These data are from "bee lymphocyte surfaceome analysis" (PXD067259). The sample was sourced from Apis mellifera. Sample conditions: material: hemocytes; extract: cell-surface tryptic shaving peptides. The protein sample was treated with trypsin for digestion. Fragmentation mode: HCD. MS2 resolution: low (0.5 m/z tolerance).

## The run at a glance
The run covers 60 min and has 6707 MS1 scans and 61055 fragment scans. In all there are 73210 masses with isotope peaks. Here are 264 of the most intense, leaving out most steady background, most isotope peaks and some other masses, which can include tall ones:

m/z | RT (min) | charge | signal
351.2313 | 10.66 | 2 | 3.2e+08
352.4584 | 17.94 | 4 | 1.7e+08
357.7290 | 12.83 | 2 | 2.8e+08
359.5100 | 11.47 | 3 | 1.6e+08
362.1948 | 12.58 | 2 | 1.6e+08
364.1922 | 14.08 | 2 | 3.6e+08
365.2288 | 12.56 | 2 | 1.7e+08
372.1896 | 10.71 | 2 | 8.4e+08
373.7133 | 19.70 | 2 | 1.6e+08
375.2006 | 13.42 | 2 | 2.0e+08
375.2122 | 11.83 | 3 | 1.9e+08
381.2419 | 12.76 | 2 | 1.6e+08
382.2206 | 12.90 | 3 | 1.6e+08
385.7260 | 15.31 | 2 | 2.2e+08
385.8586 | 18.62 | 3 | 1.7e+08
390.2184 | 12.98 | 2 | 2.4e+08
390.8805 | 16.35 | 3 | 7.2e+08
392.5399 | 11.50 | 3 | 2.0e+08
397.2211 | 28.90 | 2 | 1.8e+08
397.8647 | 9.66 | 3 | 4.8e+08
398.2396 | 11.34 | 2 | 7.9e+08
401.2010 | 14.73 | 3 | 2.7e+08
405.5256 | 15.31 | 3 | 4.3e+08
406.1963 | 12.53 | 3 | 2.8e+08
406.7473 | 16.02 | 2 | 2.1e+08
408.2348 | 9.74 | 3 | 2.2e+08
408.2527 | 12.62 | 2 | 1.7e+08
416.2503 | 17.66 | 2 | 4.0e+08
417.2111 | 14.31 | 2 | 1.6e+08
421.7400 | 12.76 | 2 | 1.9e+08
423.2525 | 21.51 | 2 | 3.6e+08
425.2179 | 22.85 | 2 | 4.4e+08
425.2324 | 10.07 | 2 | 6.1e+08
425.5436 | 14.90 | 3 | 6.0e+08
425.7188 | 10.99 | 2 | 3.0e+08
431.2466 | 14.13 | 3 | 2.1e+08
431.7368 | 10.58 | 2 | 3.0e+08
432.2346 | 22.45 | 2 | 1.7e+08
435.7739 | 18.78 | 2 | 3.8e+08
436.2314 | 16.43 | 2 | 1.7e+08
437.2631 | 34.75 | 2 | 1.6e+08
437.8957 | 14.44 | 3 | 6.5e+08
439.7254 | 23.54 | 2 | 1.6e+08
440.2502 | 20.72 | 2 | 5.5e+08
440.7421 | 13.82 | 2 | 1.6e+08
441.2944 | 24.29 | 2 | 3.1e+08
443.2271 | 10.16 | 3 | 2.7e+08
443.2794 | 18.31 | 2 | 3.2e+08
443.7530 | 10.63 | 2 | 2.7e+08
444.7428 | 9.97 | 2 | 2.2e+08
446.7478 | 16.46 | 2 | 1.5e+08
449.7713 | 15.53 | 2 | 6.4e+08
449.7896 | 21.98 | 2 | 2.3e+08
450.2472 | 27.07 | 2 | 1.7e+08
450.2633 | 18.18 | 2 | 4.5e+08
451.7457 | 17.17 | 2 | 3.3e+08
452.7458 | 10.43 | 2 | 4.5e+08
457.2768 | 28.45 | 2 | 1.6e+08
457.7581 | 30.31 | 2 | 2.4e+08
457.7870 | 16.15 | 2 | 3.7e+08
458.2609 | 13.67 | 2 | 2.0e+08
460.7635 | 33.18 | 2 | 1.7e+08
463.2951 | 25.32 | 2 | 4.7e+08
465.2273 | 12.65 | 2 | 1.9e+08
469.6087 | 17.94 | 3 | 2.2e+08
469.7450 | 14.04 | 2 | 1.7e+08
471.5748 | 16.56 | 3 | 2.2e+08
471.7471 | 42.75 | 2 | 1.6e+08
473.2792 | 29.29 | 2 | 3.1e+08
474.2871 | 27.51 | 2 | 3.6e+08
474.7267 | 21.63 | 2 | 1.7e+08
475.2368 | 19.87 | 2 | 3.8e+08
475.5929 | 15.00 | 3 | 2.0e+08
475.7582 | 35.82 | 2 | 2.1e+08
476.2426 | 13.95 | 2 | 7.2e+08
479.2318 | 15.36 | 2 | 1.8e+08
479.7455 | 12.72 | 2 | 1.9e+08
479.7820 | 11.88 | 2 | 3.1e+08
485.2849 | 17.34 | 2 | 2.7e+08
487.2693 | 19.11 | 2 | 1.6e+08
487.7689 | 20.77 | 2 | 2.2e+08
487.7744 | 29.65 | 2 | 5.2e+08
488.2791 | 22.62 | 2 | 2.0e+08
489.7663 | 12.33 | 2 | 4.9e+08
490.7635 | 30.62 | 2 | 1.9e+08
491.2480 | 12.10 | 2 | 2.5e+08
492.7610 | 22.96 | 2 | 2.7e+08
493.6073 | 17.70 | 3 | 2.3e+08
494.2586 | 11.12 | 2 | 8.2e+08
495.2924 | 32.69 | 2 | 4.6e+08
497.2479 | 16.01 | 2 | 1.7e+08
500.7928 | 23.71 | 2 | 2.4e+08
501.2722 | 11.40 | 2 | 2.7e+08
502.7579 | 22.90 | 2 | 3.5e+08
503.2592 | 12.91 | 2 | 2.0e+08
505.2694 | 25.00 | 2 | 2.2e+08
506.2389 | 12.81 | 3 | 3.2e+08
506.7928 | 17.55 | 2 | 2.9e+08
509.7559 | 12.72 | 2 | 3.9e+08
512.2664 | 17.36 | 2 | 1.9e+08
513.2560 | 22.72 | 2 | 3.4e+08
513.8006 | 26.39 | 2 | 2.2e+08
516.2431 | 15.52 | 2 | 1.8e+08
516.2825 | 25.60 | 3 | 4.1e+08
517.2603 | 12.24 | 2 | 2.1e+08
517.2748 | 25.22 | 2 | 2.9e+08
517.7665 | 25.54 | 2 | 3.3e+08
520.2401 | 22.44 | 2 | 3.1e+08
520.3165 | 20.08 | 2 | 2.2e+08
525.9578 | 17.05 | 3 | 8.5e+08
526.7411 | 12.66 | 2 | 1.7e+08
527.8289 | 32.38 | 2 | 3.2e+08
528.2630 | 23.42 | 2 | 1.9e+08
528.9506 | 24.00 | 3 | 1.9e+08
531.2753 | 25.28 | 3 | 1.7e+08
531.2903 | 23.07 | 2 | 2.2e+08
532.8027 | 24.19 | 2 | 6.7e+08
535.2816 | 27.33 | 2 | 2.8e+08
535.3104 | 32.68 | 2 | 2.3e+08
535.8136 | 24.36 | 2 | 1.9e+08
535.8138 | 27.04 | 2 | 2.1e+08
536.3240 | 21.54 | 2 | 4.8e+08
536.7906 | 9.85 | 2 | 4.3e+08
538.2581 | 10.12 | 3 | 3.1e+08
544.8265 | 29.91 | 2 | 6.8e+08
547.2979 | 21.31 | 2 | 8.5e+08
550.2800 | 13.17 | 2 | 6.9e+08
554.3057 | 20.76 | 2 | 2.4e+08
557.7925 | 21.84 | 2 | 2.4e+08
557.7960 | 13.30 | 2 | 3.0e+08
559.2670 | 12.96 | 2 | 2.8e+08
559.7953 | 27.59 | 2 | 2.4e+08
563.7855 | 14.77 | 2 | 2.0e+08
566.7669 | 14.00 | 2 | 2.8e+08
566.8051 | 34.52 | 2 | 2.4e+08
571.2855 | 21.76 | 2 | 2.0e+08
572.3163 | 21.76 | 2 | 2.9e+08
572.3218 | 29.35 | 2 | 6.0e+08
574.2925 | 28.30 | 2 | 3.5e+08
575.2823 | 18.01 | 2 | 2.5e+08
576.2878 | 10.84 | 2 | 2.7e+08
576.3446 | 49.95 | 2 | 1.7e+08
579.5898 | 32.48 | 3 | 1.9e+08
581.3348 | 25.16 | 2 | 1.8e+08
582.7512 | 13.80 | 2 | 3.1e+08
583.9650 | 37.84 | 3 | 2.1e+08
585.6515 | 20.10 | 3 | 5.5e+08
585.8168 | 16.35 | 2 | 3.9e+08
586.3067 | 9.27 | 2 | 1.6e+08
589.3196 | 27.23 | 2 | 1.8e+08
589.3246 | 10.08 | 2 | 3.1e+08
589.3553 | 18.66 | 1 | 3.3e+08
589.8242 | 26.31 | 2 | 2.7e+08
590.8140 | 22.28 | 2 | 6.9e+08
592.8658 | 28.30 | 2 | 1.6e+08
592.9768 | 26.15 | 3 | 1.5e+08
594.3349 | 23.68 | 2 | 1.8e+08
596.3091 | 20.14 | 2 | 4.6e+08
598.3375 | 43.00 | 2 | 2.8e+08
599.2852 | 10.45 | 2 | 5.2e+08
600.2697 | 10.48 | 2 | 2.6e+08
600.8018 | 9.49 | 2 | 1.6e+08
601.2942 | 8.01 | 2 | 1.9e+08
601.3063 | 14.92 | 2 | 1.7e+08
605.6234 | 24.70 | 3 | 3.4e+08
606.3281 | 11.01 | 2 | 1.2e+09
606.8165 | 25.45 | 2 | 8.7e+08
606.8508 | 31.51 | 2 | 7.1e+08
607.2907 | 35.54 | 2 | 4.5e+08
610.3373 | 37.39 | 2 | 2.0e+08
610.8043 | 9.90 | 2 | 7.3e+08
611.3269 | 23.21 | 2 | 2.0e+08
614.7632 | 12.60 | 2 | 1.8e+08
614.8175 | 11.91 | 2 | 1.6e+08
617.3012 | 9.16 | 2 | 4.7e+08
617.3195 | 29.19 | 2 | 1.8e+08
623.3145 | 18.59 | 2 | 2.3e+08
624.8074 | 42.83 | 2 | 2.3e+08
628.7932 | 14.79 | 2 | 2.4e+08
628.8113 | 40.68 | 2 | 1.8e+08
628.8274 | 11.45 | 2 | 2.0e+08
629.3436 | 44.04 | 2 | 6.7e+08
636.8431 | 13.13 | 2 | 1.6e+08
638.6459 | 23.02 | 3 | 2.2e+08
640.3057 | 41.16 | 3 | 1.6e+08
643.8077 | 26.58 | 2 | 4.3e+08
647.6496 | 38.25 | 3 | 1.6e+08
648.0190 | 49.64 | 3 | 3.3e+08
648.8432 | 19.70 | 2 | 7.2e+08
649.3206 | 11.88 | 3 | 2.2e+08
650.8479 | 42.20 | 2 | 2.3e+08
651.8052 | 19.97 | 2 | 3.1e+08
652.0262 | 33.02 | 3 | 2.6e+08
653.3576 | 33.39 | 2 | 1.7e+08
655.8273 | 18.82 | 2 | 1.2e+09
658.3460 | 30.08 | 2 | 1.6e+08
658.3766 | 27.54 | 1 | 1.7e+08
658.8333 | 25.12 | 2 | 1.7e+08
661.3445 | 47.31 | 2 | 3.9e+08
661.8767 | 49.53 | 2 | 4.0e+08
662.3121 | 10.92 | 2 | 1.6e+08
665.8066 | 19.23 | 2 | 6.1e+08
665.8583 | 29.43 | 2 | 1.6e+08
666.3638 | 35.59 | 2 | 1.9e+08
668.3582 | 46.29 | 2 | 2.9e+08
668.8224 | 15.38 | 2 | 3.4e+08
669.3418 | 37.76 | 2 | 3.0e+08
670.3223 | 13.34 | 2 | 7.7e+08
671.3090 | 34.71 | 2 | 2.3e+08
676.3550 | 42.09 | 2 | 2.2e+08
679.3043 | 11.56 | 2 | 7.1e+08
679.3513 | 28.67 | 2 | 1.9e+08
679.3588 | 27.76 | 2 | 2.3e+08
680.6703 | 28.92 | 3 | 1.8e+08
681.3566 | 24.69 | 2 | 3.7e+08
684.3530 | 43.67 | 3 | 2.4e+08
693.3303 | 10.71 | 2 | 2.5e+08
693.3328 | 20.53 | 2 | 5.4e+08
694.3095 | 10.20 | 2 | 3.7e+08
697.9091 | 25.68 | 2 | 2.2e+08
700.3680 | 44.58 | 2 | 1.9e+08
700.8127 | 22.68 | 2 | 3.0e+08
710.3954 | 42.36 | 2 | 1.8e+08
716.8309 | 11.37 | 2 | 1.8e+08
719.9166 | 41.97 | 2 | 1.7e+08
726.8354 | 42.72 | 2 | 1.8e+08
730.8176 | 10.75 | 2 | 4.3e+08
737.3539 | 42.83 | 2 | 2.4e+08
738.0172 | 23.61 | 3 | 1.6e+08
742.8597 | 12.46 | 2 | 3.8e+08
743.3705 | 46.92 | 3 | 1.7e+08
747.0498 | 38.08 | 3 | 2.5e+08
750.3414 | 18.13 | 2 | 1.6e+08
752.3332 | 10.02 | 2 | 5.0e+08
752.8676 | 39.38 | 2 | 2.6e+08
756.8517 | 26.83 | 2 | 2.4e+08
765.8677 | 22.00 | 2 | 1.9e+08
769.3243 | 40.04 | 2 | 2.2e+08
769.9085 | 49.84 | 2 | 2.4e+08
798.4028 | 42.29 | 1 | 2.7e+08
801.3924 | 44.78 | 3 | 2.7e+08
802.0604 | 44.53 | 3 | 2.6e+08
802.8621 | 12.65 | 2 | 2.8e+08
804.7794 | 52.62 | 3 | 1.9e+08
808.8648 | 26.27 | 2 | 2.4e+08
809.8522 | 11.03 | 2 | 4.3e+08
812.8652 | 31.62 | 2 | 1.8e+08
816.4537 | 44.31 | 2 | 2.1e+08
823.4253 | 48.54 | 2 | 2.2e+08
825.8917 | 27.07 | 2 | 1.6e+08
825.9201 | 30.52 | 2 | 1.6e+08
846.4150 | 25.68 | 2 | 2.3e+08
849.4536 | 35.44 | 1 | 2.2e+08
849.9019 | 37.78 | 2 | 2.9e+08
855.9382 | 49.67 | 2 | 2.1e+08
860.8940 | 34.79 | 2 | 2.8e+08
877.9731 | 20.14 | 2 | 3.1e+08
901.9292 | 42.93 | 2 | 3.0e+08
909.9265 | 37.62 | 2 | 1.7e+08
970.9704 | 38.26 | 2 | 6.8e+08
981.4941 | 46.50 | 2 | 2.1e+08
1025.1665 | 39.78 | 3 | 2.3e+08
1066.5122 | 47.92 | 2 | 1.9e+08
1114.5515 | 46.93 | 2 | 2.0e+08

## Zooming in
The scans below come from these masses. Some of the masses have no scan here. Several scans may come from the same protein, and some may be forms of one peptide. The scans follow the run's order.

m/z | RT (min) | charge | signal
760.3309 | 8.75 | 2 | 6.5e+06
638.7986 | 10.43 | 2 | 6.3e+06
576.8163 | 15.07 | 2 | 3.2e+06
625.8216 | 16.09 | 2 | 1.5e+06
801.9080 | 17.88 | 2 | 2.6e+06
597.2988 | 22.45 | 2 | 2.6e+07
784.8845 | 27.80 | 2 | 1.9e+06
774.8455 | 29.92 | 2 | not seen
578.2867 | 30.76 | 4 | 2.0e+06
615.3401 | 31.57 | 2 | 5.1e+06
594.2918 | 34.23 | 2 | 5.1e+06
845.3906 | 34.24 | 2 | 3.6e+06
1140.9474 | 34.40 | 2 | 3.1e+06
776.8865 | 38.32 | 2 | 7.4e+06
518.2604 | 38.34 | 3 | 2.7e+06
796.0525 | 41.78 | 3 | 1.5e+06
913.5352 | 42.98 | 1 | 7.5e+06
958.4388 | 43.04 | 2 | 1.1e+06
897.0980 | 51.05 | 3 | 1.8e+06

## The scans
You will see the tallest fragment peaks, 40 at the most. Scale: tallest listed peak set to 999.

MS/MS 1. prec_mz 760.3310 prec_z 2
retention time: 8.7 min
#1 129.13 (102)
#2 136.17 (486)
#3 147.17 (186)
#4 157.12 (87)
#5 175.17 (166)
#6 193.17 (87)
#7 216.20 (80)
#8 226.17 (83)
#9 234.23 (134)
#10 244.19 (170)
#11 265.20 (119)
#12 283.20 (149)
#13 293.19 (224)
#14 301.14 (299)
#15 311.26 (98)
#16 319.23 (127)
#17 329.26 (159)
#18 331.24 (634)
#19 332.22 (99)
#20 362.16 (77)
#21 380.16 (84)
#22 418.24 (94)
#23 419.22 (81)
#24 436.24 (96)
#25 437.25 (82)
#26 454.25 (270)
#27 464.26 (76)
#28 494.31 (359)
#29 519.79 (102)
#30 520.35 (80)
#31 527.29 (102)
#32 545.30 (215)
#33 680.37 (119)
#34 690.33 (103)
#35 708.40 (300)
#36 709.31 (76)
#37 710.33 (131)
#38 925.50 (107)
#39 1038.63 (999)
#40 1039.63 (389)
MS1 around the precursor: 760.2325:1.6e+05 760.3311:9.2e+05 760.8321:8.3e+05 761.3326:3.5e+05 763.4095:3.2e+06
Assigned peaks: no ion series assigned
Peptide: unassigned

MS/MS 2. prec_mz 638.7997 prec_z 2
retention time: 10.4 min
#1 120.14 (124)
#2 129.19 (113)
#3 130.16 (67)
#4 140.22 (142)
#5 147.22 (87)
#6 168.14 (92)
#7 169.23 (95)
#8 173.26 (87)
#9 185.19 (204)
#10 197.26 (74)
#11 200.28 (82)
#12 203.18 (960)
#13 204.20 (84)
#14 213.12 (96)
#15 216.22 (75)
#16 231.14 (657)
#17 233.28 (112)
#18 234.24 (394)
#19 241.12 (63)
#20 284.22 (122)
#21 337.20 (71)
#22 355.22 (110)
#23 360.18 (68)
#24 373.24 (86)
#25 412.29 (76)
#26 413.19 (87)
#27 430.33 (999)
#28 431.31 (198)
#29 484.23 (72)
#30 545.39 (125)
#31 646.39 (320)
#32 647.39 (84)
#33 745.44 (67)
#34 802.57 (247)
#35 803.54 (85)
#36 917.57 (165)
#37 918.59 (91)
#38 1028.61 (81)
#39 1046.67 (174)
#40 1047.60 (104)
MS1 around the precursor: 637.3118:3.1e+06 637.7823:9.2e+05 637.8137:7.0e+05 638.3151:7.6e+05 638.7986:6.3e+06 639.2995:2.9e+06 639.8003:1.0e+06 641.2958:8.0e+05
Assigned peaks: no ion series assigned
Peptide: unknown

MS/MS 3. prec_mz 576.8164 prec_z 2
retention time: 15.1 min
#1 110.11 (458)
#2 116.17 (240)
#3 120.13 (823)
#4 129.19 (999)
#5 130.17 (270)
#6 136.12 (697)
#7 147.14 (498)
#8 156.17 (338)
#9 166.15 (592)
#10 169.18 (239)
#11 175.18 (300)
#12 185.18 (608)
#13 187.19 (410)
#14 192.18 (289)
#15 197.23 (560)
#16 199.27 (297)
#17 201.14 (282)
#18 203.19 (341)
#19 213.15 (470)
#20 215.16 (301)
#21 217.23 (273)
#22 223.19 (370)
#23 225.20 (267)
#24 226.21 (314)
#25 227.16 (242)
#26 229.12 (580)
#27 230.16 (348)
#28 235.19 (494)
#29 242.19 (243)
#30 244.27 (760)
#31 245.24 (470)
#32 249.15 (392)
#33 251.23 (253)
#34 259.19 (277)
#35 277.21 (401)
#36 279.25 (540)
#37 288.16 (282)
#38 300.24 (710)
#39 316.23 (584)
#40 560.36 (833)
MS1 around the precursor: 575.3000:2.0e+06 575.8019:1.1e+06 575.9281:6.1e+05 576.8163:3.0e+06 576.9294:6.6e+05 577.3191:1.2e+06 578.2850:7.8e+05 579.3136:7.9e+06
Assigned peaks:
- y1, 147.14
- y2, 244.27
- b2, 225.20
- a2, 197.23
Peptide: (-17.03)-QLEEQGLKPK [90%]

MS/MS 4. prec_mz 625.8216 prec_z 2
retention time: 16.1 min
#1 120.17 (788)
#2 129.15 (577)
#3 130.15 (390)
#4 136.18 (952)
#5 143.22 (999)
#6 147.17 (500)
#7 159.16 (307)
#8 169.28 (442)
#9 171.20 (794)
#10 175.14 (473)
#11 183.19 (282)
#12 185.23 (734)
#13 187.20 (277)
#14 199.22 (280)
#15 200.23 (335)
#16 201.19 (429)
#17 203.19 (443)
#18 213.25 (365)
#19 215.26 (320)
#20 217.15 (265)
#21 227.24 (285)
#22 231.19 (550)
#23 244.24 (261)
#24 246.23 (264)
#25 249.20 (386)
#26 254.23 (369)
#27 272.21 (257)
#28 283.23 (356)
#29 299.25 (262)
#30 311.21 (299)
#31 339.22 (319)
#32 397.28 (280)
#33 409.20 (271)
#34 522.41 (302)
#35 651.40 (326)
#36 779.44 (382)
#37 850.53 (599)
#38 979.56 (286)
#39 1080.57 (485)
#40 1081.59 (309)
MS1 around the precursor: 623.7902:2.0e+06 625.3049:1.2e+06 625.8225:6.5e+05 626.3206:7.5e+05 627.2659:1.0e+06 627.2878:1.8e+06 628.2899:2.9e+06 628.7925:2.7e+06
Assigned peaks:
- y1, 175.14
- y2, 246.23
- y3, 409.20
- y4, 522.41
- y5, 651.40
- y6, 779.44
- y7, 850.53
- y8, 979.56
- y9, 1080.57
- b2, 171.20
- b3, 272.21
- b3-H2O, 254.23
- a2, 143.22
- a3, 244.24
- imm(Y), 136.18
- y9 isotope, 1081.59
Peptide: AVTEAQELYAR [99%]

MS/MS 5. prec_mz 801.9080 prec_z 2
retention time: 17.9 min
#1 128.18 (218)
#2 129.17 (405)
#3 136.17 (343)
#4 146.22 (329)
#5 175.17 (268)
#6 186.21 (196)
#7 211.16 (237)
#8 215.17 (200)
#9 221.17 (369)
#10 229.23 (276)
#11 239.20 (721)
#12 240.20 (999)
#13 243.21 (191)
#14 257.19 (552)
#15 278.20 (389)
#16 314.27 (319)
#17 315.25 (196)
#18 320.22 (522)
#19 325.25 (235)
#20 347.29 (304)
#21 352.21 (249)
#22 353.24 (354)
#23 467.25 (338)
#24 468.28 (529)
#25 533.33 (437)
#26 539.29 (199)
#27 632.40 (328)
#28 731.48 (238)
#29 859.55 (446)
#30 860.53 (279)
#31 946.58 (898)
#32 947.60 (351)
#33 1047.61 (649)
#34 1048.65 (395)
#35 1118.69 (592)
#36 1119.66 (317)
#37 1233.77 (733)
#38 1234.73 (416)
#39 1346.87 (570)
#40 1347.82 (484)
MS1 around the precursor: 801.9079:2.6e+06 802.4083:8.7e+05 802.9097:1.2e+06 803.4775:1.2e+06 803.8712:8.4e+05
Assigned peaks:
- y1, 175.17
- y3, 347.29
- y5, 533.33
- y6, 632.40
- y7, 731.48
- y9, 859.55
- y10, 946.58
- y11, 1047.61
- y12, 1118.69
- y13, 1233.77
- y14, 1346.87
- b2, 257.19
- b2-H2O, 239.20
- b2-NH3, 240.20
- b3-H2O, 352.21
- b3-NH3, 353.24
- b4-H2O, 467.25
- b4-NH3, 468.28
- b5-NH3, 539.29
- a2, 229.23
- y9 isotope, 860.53
- y10 isotope, 947.60
- y11 isotope, 1048.65
- y12 isotope, 1119.66
- y13 isotope, 1234.73
- y14 isotope, 1347.82
Peptide: QQIDATSGAVVGEATR [99%]

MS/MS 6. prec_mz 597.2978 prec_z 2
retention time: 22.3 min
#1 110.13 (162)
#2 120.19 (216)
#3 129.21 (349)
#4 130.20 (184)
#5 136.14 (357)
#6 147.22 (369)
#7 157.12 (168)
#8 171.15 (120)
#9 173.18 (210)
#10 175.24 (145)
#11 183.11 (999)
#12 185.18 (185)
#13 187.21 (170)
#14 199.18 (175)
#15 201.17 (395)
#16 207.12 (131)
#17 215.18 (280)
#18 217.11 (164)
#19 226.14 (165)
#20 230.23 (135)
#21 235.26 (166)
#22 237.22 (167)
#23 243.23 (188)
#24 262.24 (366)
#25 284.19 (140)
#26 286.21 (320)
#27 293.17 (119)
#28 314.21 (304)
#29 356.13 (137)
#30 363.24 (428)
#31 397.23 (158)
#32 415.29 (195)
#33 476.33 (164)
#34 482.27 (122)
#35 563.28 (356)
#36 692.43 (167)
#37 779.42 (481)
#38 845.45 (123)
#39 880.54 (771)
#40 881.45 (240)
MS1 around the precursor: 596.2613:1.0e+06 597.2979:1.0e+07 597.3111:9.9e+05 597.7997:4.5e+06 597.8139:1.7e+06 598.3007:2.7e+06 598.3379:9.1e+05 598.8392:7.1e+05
Assigned peaks:
- y1, 147.22
- y2, 262.24
- y3, 363.24
- y4, 476.33
- y5, 563.28
- y6, 692.43
- y7, 779.42
- y8, 880.54
- b2, 201.17
- b3, 314.21
- b4, 415.29
- y1-H2O, 129.21
- b2-H2O, 183.11
- b4-H2O, 397.23
- a2, 173.18
- a3, 286.21
- y8 isotope, 881.45
Peptide: (+42.01)-SALTSESLTDK [99%]

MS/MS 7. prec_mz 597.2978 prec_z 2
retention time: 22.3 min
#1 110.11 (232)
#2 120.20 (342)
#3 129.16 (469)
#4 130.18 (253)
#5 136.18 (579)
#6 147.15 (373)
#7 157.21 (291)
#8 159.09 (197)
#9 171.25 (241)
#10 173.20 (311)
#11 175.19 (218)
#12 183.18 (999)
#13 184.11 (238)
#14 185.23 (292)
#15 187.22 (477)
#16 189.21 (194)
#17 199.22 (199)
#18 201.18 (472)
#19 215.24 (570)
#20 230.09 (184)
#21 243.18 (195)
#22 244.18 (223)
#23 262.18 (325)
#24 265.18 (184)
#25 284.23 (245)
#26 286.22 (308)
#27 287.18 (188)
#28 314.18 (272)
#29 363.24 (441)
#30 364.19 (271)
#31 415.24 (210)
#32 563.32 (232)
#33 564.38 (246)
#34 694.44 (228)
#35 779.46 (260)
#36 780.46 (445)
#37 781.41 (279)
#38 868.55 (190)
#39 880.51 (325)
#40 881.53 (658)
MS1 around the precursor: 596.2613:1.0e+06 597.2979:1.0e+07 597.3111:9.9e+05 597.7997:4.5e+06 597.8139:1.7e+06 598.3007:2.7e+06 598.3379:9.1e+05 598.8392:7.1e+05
Same precursor as scan 6 and at about the same time. Recurring here: scan 6's b3, b4, y1, y2, y3, y5, y7 and y8.
Assigned peaks:
- y1, 147.15
- y2, 262.18
- y3, 363.24
- y5, 563.32
- y7, 779.46
- y8, 880.51
- b2, 201.18
- b3, 314.18
- b4, 415.24
- y1-H2O, 129.16
- y2-H2O, 244.18
- b2-H2O, 183.18
- a2, 173.20
- a3, 286.22
Peptide: (+42.01)-SALTSESLTDK [99%]

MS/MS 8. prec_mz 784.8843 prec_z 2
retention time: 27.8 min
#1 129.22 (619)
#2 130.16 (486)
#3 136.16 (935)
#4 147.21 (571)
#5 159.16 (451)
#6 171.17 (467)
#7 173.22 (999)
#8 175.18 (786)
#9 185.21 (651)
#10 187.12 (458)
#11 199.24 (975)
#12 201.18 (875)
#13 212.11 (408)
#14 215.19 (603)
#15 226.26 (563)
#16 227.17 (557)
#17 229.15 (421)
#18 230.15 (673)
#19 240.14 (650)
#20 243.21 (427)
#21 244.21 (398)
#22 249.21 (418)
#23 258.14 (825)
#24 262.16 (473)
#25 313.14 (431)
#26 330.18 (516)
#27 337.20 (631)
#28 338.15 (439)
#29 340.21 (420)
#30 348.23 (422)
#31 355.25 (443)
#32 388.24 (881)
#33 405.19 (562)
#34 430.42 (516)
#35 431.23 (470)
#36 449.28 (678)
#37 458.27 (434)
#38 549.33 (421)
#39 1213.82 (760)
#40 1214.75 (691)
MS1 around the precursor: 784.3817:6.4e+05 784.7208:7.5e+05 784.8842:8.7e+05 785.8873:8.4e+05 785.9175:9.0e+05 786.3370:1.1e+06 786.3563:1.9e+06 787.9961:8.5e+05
Assigned peaks:
- y1, 147.21
- b2, 258.14
- b3, 405.19
- y1-H2O, 129.22
- b2-H2O, 240.14
- b3-NH3, 388.24
- b4-H2O, 458.27
- a2, 230.15
Peptide: QEFAIASAQEM(+15.99)LSK [60%]

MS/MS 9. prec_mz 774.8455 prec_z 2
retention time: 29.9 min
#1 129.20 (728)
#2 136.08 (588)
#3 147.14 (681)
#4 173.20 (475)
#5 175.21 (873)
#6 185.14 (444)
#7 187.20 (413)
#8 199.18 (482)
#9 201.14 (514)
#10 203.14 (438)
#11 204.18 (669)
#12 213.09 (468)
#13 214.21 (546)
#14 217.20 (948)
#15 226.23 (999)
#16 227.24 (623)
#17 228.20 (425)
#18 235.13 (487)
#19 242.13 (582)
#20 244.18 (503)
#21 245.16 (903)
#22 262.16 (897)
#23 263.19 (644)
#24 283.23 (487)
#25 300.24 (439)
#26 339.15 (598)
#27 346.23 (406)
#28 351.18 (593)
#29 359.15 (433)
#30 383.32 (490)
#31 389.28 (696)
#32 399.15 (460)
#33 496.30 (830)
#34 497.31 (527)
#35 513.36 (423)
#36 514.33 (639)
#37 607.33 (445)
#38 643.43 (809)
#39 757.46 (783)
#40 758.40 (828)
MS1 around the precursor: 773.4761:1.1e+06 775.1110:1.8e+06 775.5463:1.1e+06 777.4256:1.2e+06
Assigned peaks:
- y1, 147.14
- y2, 204.18
- y3, 351.18
- y4, 514.33
- y5, 643.43
- b2, 262.16
- y4-H2O, 496.30
- b2-H2O, 244.18
- b2-NH3, 245.16
- imm(Y), 136.08
Peptide: FNEDETAVEYFGK [99%]

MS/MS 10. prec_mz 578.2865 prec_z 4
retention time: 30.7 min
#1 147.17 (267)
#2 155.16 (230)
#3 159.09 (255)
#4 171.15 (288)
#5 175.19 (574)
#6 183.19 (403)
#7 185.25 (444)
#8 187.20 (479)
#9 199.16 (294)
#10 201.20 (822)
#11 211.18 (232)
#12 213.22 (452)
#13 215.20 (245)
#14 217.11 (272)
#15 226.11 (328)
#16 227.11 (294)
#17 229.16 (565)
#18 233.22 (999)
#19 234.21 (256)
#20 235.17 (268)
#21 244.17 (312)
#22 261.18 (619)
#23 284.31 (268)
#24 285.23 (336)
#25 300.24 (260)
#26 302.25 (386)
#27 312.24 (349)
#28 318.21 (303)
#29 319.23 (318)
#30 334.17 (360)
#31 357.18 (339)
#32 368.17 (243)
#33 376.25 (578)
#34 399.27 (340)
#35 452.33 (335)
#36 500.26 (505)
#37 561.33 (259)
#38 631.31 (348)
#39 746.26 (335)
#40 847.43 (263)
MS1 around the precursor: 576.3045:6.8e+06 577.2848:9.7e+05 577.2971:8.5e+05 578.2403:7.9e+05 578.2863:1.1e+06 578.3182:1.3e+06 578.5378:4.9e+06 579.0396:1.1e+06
Assigned peaks:
- y1, 175.19
- y2, 312.24
- y3, 399.27
- y4, 500.26
- y5, 631.31
- y6, 746.26
- y7, 847.43
- b2, 244.17
- b3, 357.18
- b2-H2O, 226.11
Peptide: QDLVVNAVHPGYVATDMTSHR [90%]

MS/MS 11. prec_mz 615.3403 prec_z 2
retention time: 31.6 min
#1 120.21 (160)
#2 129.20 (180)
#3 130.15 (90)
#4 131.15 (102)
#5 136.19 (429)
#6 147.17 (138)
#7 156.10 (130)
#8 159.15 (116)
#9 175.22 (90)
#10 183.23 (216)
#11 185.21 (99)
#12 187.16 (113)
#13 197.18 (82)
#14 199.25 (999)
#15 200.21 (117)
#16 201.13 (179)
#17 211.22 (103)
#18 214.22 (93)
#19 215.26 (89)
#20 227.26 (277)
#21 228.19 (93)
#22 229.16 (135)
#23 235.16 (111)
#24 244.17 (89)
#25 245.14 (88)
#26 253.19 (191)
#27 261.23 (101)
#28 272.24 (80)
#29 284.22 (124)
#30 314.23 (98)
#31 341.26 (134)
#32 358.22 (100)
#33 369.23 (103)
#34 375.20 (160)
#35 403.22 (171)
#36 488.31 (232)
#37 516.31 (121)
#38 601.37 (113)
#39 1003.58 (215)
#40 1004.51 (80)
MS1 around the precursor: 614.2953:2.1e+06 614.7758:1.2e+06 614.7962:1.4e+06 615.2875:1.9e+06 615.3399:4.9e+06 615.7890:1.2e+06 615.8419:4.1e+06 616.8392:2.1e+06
Assigned peaks:
- y1, 147.17
- y2, 261.23
- y3, 375.20
- y4, 488.31
- y5, 601.37
- y9, 1003.58
- b2, 227.26
- b3, 314.23
- y1-H2O, 129.20
- y2-NH3, 244.17
- y3-NH3, 358.22
- a2, 199.25
- y9 isotope, 1004.51
Peptide: IISAEDILNNK [99%]

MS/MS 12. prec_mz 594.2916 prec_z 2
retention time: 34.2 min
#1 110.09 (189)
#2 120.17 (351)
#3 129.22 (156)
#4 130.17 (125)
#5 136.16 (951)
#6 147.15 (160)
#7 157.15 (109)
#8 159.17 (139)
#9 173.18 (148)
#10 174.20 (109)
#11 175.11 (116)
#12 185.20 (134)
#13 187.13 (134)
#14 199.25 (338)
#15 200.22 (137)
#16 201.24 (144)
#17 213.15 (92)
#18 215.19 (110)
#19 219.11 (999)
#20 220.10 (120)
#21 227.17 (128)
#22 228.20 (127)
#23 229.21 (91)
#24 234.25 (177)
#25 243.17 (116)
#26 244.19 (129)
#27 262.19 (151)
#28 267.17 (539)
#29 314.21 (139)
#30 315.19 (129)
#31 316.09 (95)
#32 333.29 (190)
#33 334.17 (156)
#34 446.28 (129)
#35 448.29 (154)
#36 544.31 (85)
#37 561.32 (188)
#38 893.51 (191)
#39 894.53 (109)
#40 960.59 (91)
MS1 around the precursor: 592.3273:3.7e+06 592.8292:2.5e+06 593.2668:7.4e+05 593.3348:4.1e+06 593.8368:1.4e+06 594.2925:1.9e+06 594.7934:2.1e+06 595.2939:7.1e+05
Assigned peaks:
- y1, 147.15
- y2, 234.25
- y3, 333.29
- y4, 446.28
- y8, 893.51
- y1-H2O, 129.22
- a2, 267.17
- imm(F), 120.17
- y8 isotope, 894.53
Peptide: YMDAFNLVSK [99%]

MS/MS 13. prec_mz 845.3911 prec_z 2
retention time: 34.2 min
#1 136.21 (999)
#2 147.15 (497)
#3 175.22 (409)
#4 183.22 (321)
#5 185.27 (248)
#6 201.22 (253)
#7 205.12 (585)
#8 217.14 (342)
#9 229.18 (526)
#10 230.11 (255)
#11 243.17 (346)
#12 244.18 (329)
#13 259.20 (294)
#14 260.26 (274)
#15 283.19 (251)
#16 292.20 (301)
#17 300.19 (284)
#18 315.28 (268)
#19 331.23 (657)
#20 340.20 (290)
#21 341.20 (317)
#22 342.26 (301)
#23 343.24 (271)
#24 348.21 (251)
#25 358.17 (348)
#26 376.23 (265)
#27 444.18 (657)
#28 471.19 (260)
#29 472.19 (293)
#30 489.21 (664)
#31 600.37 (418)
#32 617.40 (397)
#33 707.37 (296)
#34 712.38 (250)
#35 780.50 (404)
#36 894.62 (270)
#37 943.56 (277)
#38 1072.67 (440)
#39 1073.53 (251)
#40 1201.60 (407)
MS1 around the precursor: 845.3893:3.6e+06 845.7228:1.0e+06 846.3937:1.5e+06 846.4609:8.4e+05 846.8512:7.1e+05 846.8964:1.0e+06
Assigned peaks:
- y1, 147.15
- y2, 260.26
- y5, 617.40
- y6, 780.50
- y7, 943.56
- y8, 1072.67
- y9, 1201.60
- b2, 205.12
- b4, 376.23
- b9, 1073.53
- b4-H2O, 358.17
- b6-H2O, 600.37
- a4, 348.21
- b5-H2O or y4-H2O, 471.19
- b5-NH3 or y7 2+, 472.19
- b5 or y4, 489.21
- imm(Y), 136.21
Peptide: FGGNLEEYYQNDLK [99%]

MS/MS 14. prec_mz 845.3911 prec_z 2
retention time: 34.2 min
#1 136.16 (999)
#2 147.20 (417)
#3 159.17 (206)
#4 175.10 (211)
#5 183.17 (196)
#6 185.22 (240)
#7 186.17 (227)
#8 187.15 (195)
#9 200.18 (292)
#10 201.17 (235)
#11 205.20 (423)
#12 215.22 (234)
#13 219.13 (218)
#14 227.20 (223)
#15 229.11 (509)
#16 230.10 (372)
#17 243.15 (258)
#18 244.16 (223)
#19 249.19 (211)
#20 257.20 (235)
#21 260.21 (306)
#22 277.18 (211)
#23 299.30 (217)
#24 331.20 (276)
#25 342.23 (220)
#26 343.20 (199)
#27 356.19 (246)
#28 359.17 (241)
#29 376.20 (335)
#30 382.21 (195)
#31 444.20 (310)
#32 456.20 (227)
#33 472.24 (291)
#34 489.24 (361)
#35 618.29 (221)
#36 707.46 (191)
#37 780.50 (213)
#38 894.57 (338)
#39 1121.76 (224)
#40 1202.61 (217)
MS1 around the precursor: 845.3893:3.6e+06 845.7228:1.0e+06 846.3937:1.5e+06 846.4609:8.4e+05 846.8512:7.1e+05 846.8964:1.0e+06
The same precursor as scan 13 and at about the same time. Shared peaks include scan 13's b2, b4, y1, y2 and y6.
Assigned peaks:
- y1, 147.20
- y2, 260.21
- y6, 780.50
- b2, 205.20
- b4, 376.20
- b6, 618.29
- y2-NH3, 243.15
- b4-NH3, 359.17
- b5-NH3 or y4-NH3, 472.24
- y4 or b5, 489.24
- imm(Y), 136.16
Peptide: FGGNLEEYYQNDLK [99%]

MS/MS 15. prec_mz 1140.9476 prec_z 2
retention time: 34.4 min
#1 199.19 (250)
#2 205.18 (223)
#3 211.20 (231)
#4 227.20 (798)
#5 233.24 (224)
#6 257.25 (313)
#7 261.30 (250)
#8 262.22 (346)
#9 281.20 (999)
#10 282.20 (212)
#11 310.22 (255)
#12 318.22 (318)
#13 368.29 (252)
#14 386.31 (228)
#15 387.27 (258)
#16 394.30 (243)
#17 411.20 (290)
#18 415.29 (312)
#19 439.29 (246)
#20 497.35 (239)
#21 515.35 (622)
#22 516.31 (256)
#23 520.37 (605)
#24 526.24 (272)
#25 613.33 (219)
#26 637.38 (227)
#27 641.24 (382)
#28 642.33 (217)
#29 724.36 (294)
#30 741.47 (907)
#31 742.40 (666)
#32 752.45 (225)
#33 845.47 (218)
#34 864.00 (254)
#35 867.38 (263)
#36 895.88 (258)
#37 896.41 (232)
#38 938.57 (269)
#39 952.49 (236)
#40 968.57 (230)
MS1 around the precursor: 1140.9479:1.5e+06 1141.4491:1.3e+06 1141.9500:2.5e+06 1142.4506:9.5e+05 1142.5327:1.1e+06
Assigned peaks: no ion series assigned
Peptide: no peptide assigned

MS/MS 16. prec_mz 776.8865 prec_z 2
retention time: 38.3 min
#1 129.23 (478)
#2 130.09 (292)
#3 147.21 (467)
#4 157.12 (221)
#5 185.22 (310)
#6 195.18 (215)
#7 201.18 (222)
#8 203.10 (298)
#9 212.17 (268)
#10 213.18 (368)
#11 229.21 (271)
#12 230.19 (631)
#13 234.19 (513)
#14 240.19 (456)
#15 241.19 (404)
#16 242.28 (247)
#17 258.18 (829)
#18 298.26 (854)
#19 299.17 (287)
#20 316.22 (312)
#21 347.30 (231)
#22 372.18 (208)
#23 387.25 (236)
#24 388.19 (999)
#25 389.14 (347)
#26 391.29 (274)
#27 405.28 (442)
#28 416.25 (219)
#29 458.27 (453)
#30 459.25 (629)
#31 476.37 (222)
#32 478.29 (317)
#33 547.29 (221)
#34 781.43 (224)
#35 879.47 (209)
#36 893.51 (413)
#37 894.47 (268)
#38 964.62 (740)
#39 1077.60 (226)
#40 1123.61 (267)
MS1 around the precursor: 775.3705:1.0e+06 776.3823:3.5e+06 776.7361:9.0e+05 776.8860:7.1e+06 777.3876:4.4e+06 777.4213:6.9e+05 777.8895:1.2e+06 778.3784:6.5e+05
Assigned peaks:
- y1, 147.21
- y2, 234.19
- y3, 347.30
- y4, 478.29
- y8, 893.51
- y9, 964.62
- y10, 1077.60
- b2, 258.18
- b3, 405.28
- b4, 476.37
- y1-H2O, 129.23
- b2-H2O, 240.19
- b3-H2O, 387.25
- b3-NH3, 388.19
- b4-H2O, 458.27
- b4-NH3, 459.25
- a2, 230.19
- b3-NH3 isotope, 389.14
- y8 isotope, 894.47
Peptide: QEFAIASAQEMLSK [99%]

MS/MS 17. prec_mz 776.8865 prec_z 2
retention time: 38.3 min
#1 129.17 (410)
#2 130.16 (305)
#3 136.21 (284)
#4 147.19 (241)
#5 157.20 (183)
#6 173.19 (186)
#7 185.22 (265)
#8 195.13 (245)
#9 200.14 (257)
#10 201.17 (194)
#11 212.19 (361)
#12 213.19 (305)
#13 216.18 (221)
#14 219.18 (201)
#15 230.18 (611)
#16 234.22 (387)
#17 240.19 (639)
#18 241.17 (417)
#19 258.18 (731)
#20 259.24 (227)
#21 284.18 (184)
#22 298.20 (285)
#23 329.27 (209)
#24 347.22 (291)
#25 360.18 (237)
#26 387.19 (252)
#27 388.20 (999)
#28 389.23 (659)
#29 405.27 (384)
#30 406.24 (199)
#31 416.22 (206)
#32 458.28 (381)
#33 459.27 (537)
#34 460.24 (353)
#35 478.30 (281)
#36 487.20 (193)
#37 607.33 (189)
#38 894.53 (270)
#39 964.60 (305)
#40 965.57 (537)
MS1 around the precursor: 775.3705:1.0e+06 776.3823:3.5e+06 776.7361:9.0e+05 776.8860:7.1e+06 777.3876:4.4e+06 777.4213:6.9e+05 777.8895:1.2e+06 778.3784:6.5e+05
The same precursor as scan 16 and at about the same time. Shared peaks include scan 16's b2, b3, y1, y2, y3, y4 and y9.
Assigned peaks:
- y1, 147.19
- y2, 234.22
- y3, 347.22
- y4, 478.30
- y5, 607.33
- y9, 964.60
- b2, 258.18
- b3, 405.27
- y1-H2O, 129.17
- y2-H2O, 216.18
- y3-H2O, 329.27
- b2-H2O, 240.19
- b3-H2O, 387.19
- b3-NH3, 388.20
- b4-H2O, 458.28
- b4-NH3, 459.27
- a2, 230.18
Peptide: QEFAIASAQEMLSK [99%]

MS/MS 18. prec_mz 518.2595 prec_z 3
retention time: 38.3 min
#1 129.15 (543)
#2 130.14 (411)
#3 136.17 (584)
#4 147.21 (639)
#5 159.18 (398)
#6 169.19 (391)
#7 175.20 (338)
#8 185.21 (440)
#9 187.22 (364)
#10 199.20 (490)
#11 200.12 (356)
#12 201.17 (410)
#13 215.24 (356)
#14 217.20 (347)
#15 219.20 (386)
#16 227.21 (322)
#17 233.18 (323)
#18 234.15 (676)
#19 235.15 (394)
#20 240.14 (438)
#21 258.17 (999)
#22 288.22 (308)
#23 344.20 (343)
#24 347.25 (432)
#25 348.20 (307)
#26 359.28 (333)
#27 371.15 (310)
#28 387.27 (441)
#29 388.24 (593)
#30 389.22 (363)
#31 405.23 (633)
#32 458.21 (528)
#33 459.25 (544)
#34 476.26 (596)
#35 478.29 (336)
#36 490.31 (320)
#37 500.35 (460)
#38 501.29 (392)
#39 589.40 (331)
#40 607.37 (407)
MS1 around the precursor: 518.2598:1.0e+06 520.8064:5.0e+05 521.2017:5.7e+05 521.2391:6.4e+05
Same neutral mass as scan 16, in a different charge state and at about the same time. Shared peaks include that scan's b2, b3, b4, y1, y2, y3 and y4.
Assigned peaks:
- y1, 147.21
- y2, 234.15
- y3, 347.25
- y4, 478.29
- y5, 607.37
- b2, 258.17
- b3, 405.23
- b4, 476.26
- b5, 589.40
- y1-H2O, 129.15
Peptide: QEFAIASAQEMLSK [99%]

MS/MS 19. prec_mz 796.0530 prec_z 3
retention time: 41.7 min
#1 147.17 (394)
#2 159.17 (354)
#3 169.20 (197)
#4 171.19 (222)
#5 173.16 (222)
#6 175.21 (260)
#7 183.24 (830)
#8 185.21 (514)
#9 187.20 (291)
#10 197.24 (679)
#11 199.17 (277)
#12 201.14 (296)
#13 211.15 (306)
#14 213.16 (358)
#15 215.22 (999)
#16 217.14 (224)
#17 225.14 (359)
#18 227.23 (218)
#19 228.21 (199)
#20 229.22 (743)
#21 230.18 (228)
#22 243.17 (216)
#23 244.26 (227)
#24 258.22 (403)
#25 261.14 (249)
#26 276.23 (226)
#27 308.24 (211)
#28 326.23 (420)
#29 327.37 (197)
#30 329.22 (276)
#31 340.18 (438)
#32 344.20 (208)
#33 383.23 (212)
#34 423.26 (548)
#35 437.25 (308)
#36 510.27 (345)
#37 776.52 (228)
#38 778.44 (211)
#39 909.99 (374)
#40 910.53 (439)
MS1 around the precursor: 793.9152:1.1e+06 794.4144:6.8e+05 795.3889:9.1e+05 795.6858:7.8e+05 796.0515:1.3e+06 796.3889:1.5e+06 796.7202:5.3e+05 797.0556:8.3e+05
Assigned peaks:
- y1, 147.17
- y2, 276.23
- y3, 423.26
- y4, 510.27
- y15 2+, 909.99
- b2, 243.17
- b2-H2O, 225.14
- b3-H2O, 340.18
- b4-H2O, 437.25
- a2, 215.22
Peptide: EIDPLPPIDHSEIQYESFEK [90%]

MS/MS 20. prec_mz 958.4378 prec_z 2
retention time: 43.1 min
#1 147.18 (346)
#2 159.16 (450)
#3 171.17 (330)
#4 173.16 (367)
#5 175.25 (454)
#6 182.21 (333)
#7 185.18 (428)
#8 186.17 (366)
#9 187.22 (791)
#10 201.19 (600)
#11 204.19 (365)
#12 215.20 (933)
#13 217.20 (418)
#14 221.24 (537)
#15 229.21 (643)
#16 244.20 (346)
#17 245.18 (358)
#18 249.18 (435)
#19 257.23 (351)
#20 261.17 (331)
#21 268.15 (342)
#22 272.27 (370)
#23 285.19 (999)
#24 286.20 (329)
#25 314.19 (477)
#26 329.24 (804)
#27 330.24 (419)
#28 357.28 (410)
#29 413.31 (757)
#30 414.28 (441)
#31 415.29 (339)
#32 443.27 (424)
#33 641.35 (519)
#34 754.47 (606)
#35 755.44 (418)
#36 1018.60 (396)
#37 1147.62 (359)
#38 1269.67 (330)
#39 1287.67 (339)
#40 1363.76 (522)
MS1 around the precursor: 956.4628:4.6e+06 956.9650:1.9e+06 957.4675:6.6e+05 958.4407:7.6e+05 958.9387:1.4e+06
Assigned peaks:
- y1, 182.21
- y2, 329.24
- b2, 285.19
- b3, 413.31
- b5, 641.35
- b6, 754.47
- a2, 257.23
Peptide: FHQLDITDDNSISTFY [90%]

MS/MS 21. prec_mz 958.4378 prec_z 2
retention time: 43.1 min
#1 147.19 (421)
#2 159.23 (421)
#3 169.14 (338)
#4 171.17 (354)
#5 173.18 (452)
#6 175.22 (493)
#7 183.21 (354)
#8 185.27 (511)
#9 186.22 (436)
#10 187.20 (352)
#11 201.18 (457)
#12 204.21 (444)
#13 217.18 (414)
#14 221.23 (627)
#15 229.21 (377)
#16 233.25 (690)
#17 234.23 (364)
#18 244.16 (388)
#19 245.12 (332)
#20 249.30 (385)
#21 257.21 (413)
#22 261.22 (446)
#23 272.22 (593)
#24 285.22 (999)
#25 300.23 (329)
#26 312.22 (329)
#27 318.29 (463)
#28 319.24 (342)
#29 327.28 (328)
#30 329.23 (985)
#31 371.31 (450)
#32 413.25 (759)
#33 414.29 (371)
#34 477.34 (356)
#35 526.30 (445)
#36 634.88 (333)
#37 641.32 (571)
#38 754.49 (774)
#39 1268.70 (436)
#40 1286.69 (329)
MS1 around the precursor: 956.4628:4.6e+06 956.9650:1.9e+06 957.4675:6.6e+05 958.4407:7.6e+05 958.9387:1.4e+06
The same precursor as scan 20 and at about the same time. Recurring here: scan 20's b2, b3, b5, b6 and y2.
Assigned peaks:
- y2, 329.23
- b2, 285.22
- b3, 413.25
- b4, 526.30
- b5, 641.32
- b6, 754.49
- b11, 1286.69
- a2, 257.21
Peptide: FHQLDITDDNSISTFY [90%]

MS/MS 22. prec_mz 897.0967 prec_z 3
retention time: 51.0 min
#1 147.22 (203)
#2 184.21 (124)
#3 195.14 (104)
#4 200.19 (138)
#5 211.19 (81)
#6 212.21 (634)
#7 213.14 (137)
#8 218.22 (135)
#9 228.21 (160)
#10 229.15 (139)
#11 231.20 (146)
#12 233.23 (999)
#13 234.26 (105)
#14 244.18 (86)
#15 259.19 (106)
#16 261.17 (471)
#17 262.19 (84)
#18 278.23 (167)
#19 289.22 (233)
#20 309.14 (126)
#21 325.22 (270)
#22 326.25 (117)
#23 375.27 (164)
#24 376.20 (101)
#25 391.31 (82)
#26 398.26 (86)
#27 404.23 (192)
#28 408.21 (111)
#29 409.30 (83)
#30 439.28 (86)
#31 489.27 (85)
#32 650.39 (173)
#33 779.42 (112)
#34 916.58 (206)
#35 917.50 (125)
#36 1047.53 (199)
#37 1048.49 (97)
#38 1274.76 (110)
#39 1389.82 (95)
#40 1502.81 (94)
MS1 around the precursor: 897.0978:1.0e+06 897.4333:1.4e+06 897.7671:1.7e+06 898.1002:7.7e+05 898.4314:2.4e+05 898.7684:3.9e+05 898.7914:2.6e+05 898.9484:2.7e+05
Assigned peaks:
- y1, 147.22
- y2, 218.22
- y3, 289.22
- y4, 404.23
- y6, 650.39
- y7, 779.42
- y8, 916.58
- y9, 1047.53
- y11, 1274.76
- y12, 1389.82
- y13, 1502.81
- b2, 261.17
- b3, 375.27
- y2-H2O, 200.19
- a2, 233.23
- y8 isotope, 917.50
- y9 isotope, 1048.49
Peptide: FLNPNLTEEELDNIMHEFVDAAK [99%]

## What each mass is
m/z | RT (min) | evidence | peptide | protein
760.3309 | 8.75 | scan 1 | unknown | -
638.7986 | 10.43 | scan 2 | unknown | -
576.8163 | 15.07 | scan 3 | (-17.03)-QLEEQGLKPK | carbonyl reductase (NADPH) (A0A7M7GWA9)
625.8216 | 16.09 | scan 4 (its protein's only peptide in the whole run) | AVTEAQELYAR | Transcription factor AP-1 (A0A7M7GAA4) (rests on one peptide)
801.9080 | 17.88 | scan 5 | QQIDATSGAVVGEATR | Transcription initiation factor TFIID subunit 5 (A0A7M7GUN0)
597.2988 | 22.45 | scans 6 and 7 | (+42.01)-SALTSESLTDK | Mitochondrial import inner membrane translocase subunit (A0A7M7FZM2)
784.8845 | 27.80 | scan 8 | QEFAIASAQEM(+15.99)LSK (uncertain) | Mitochondrial import inner membrane translocase subunit (A0A7M7FZM2), if the peptide is right
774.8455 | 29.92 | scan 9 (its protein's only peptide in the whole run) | FNEDETAVEYFGK | DNA-directed RNA polymerase subunit beta (A0A7M7LKF5) (rests on one peptide)
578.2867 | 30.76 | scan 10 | QDLVVNAVHPGYVATDMTSHR | carbonyl reductase (NADPH) (A0A7M7GWA9)
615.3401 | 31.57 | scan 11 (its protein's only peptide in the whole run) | IISAEDILNNK | Coiled-coil domain-containing protein 86 (A0A7M7R7I3) (rests on one peptide)
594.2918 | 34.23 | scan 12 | YMDAFNLVSK | Mitochondrial import inner membrane translocase subunit (A0A7M7FZM2)
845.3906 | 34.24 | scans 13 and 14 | FGGNLEEYYQNDLK | Transcription initiation factor TFIID subunit 5 (A0A7M7GUN0)
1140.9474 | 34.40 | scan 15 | unknown | -
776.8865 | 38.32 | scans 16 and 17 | QEFAIASAQEMLSK | Mitochondrial import inner membrane translocase subunit (A0A7M7FZM2)
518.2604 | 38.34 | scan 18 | QEFAIASAQEMLSK | Mitochondrial import inner membrane translocase subunit (A0A7M7FZM2)
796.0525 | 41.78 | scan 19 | EIDPLPPIDHSEIQYESFEK | ATP-dependent RNA helicase DDX42 (A0A7M7GJC3)
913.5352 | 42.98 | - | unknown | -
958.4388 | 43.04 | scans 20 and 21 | FHQLDITDDNSISTFY | carbonyl reductase (NADPH) (A0A7M7GWA9)
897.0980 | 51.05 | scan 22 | FLNPNLTEEELDNIMHEFVDAAK | carbonyl reductase (NADPH) (A0A7M7GWA9)

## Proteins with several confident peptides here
- Scans 3, 10, 20, 21 and 22: 4 peptides of carbonyl reductase (NADPH) (LOC551072, A0A7M7GWA9). These scans cover residues 46-71, 154-176 and 214-234 of its 277 residues.
- Scans 5, 13 and 14: 2 peptides of Transcription initiation factor TFIID subunit 5 (724502, A0A7M7GUN0). These scans cover residues 117-130 and 200-215 of its 652 residues.
- Scans 6, 7, 12, 16, 17 and 18: 3 peptides of Mitochondrial import inner membrane translocase subunit (725705, A0A7M7FZM2). These scans cover residues 2-12, 23-36 and 68-77 of its 90 residues. Scan 8 may belong here too.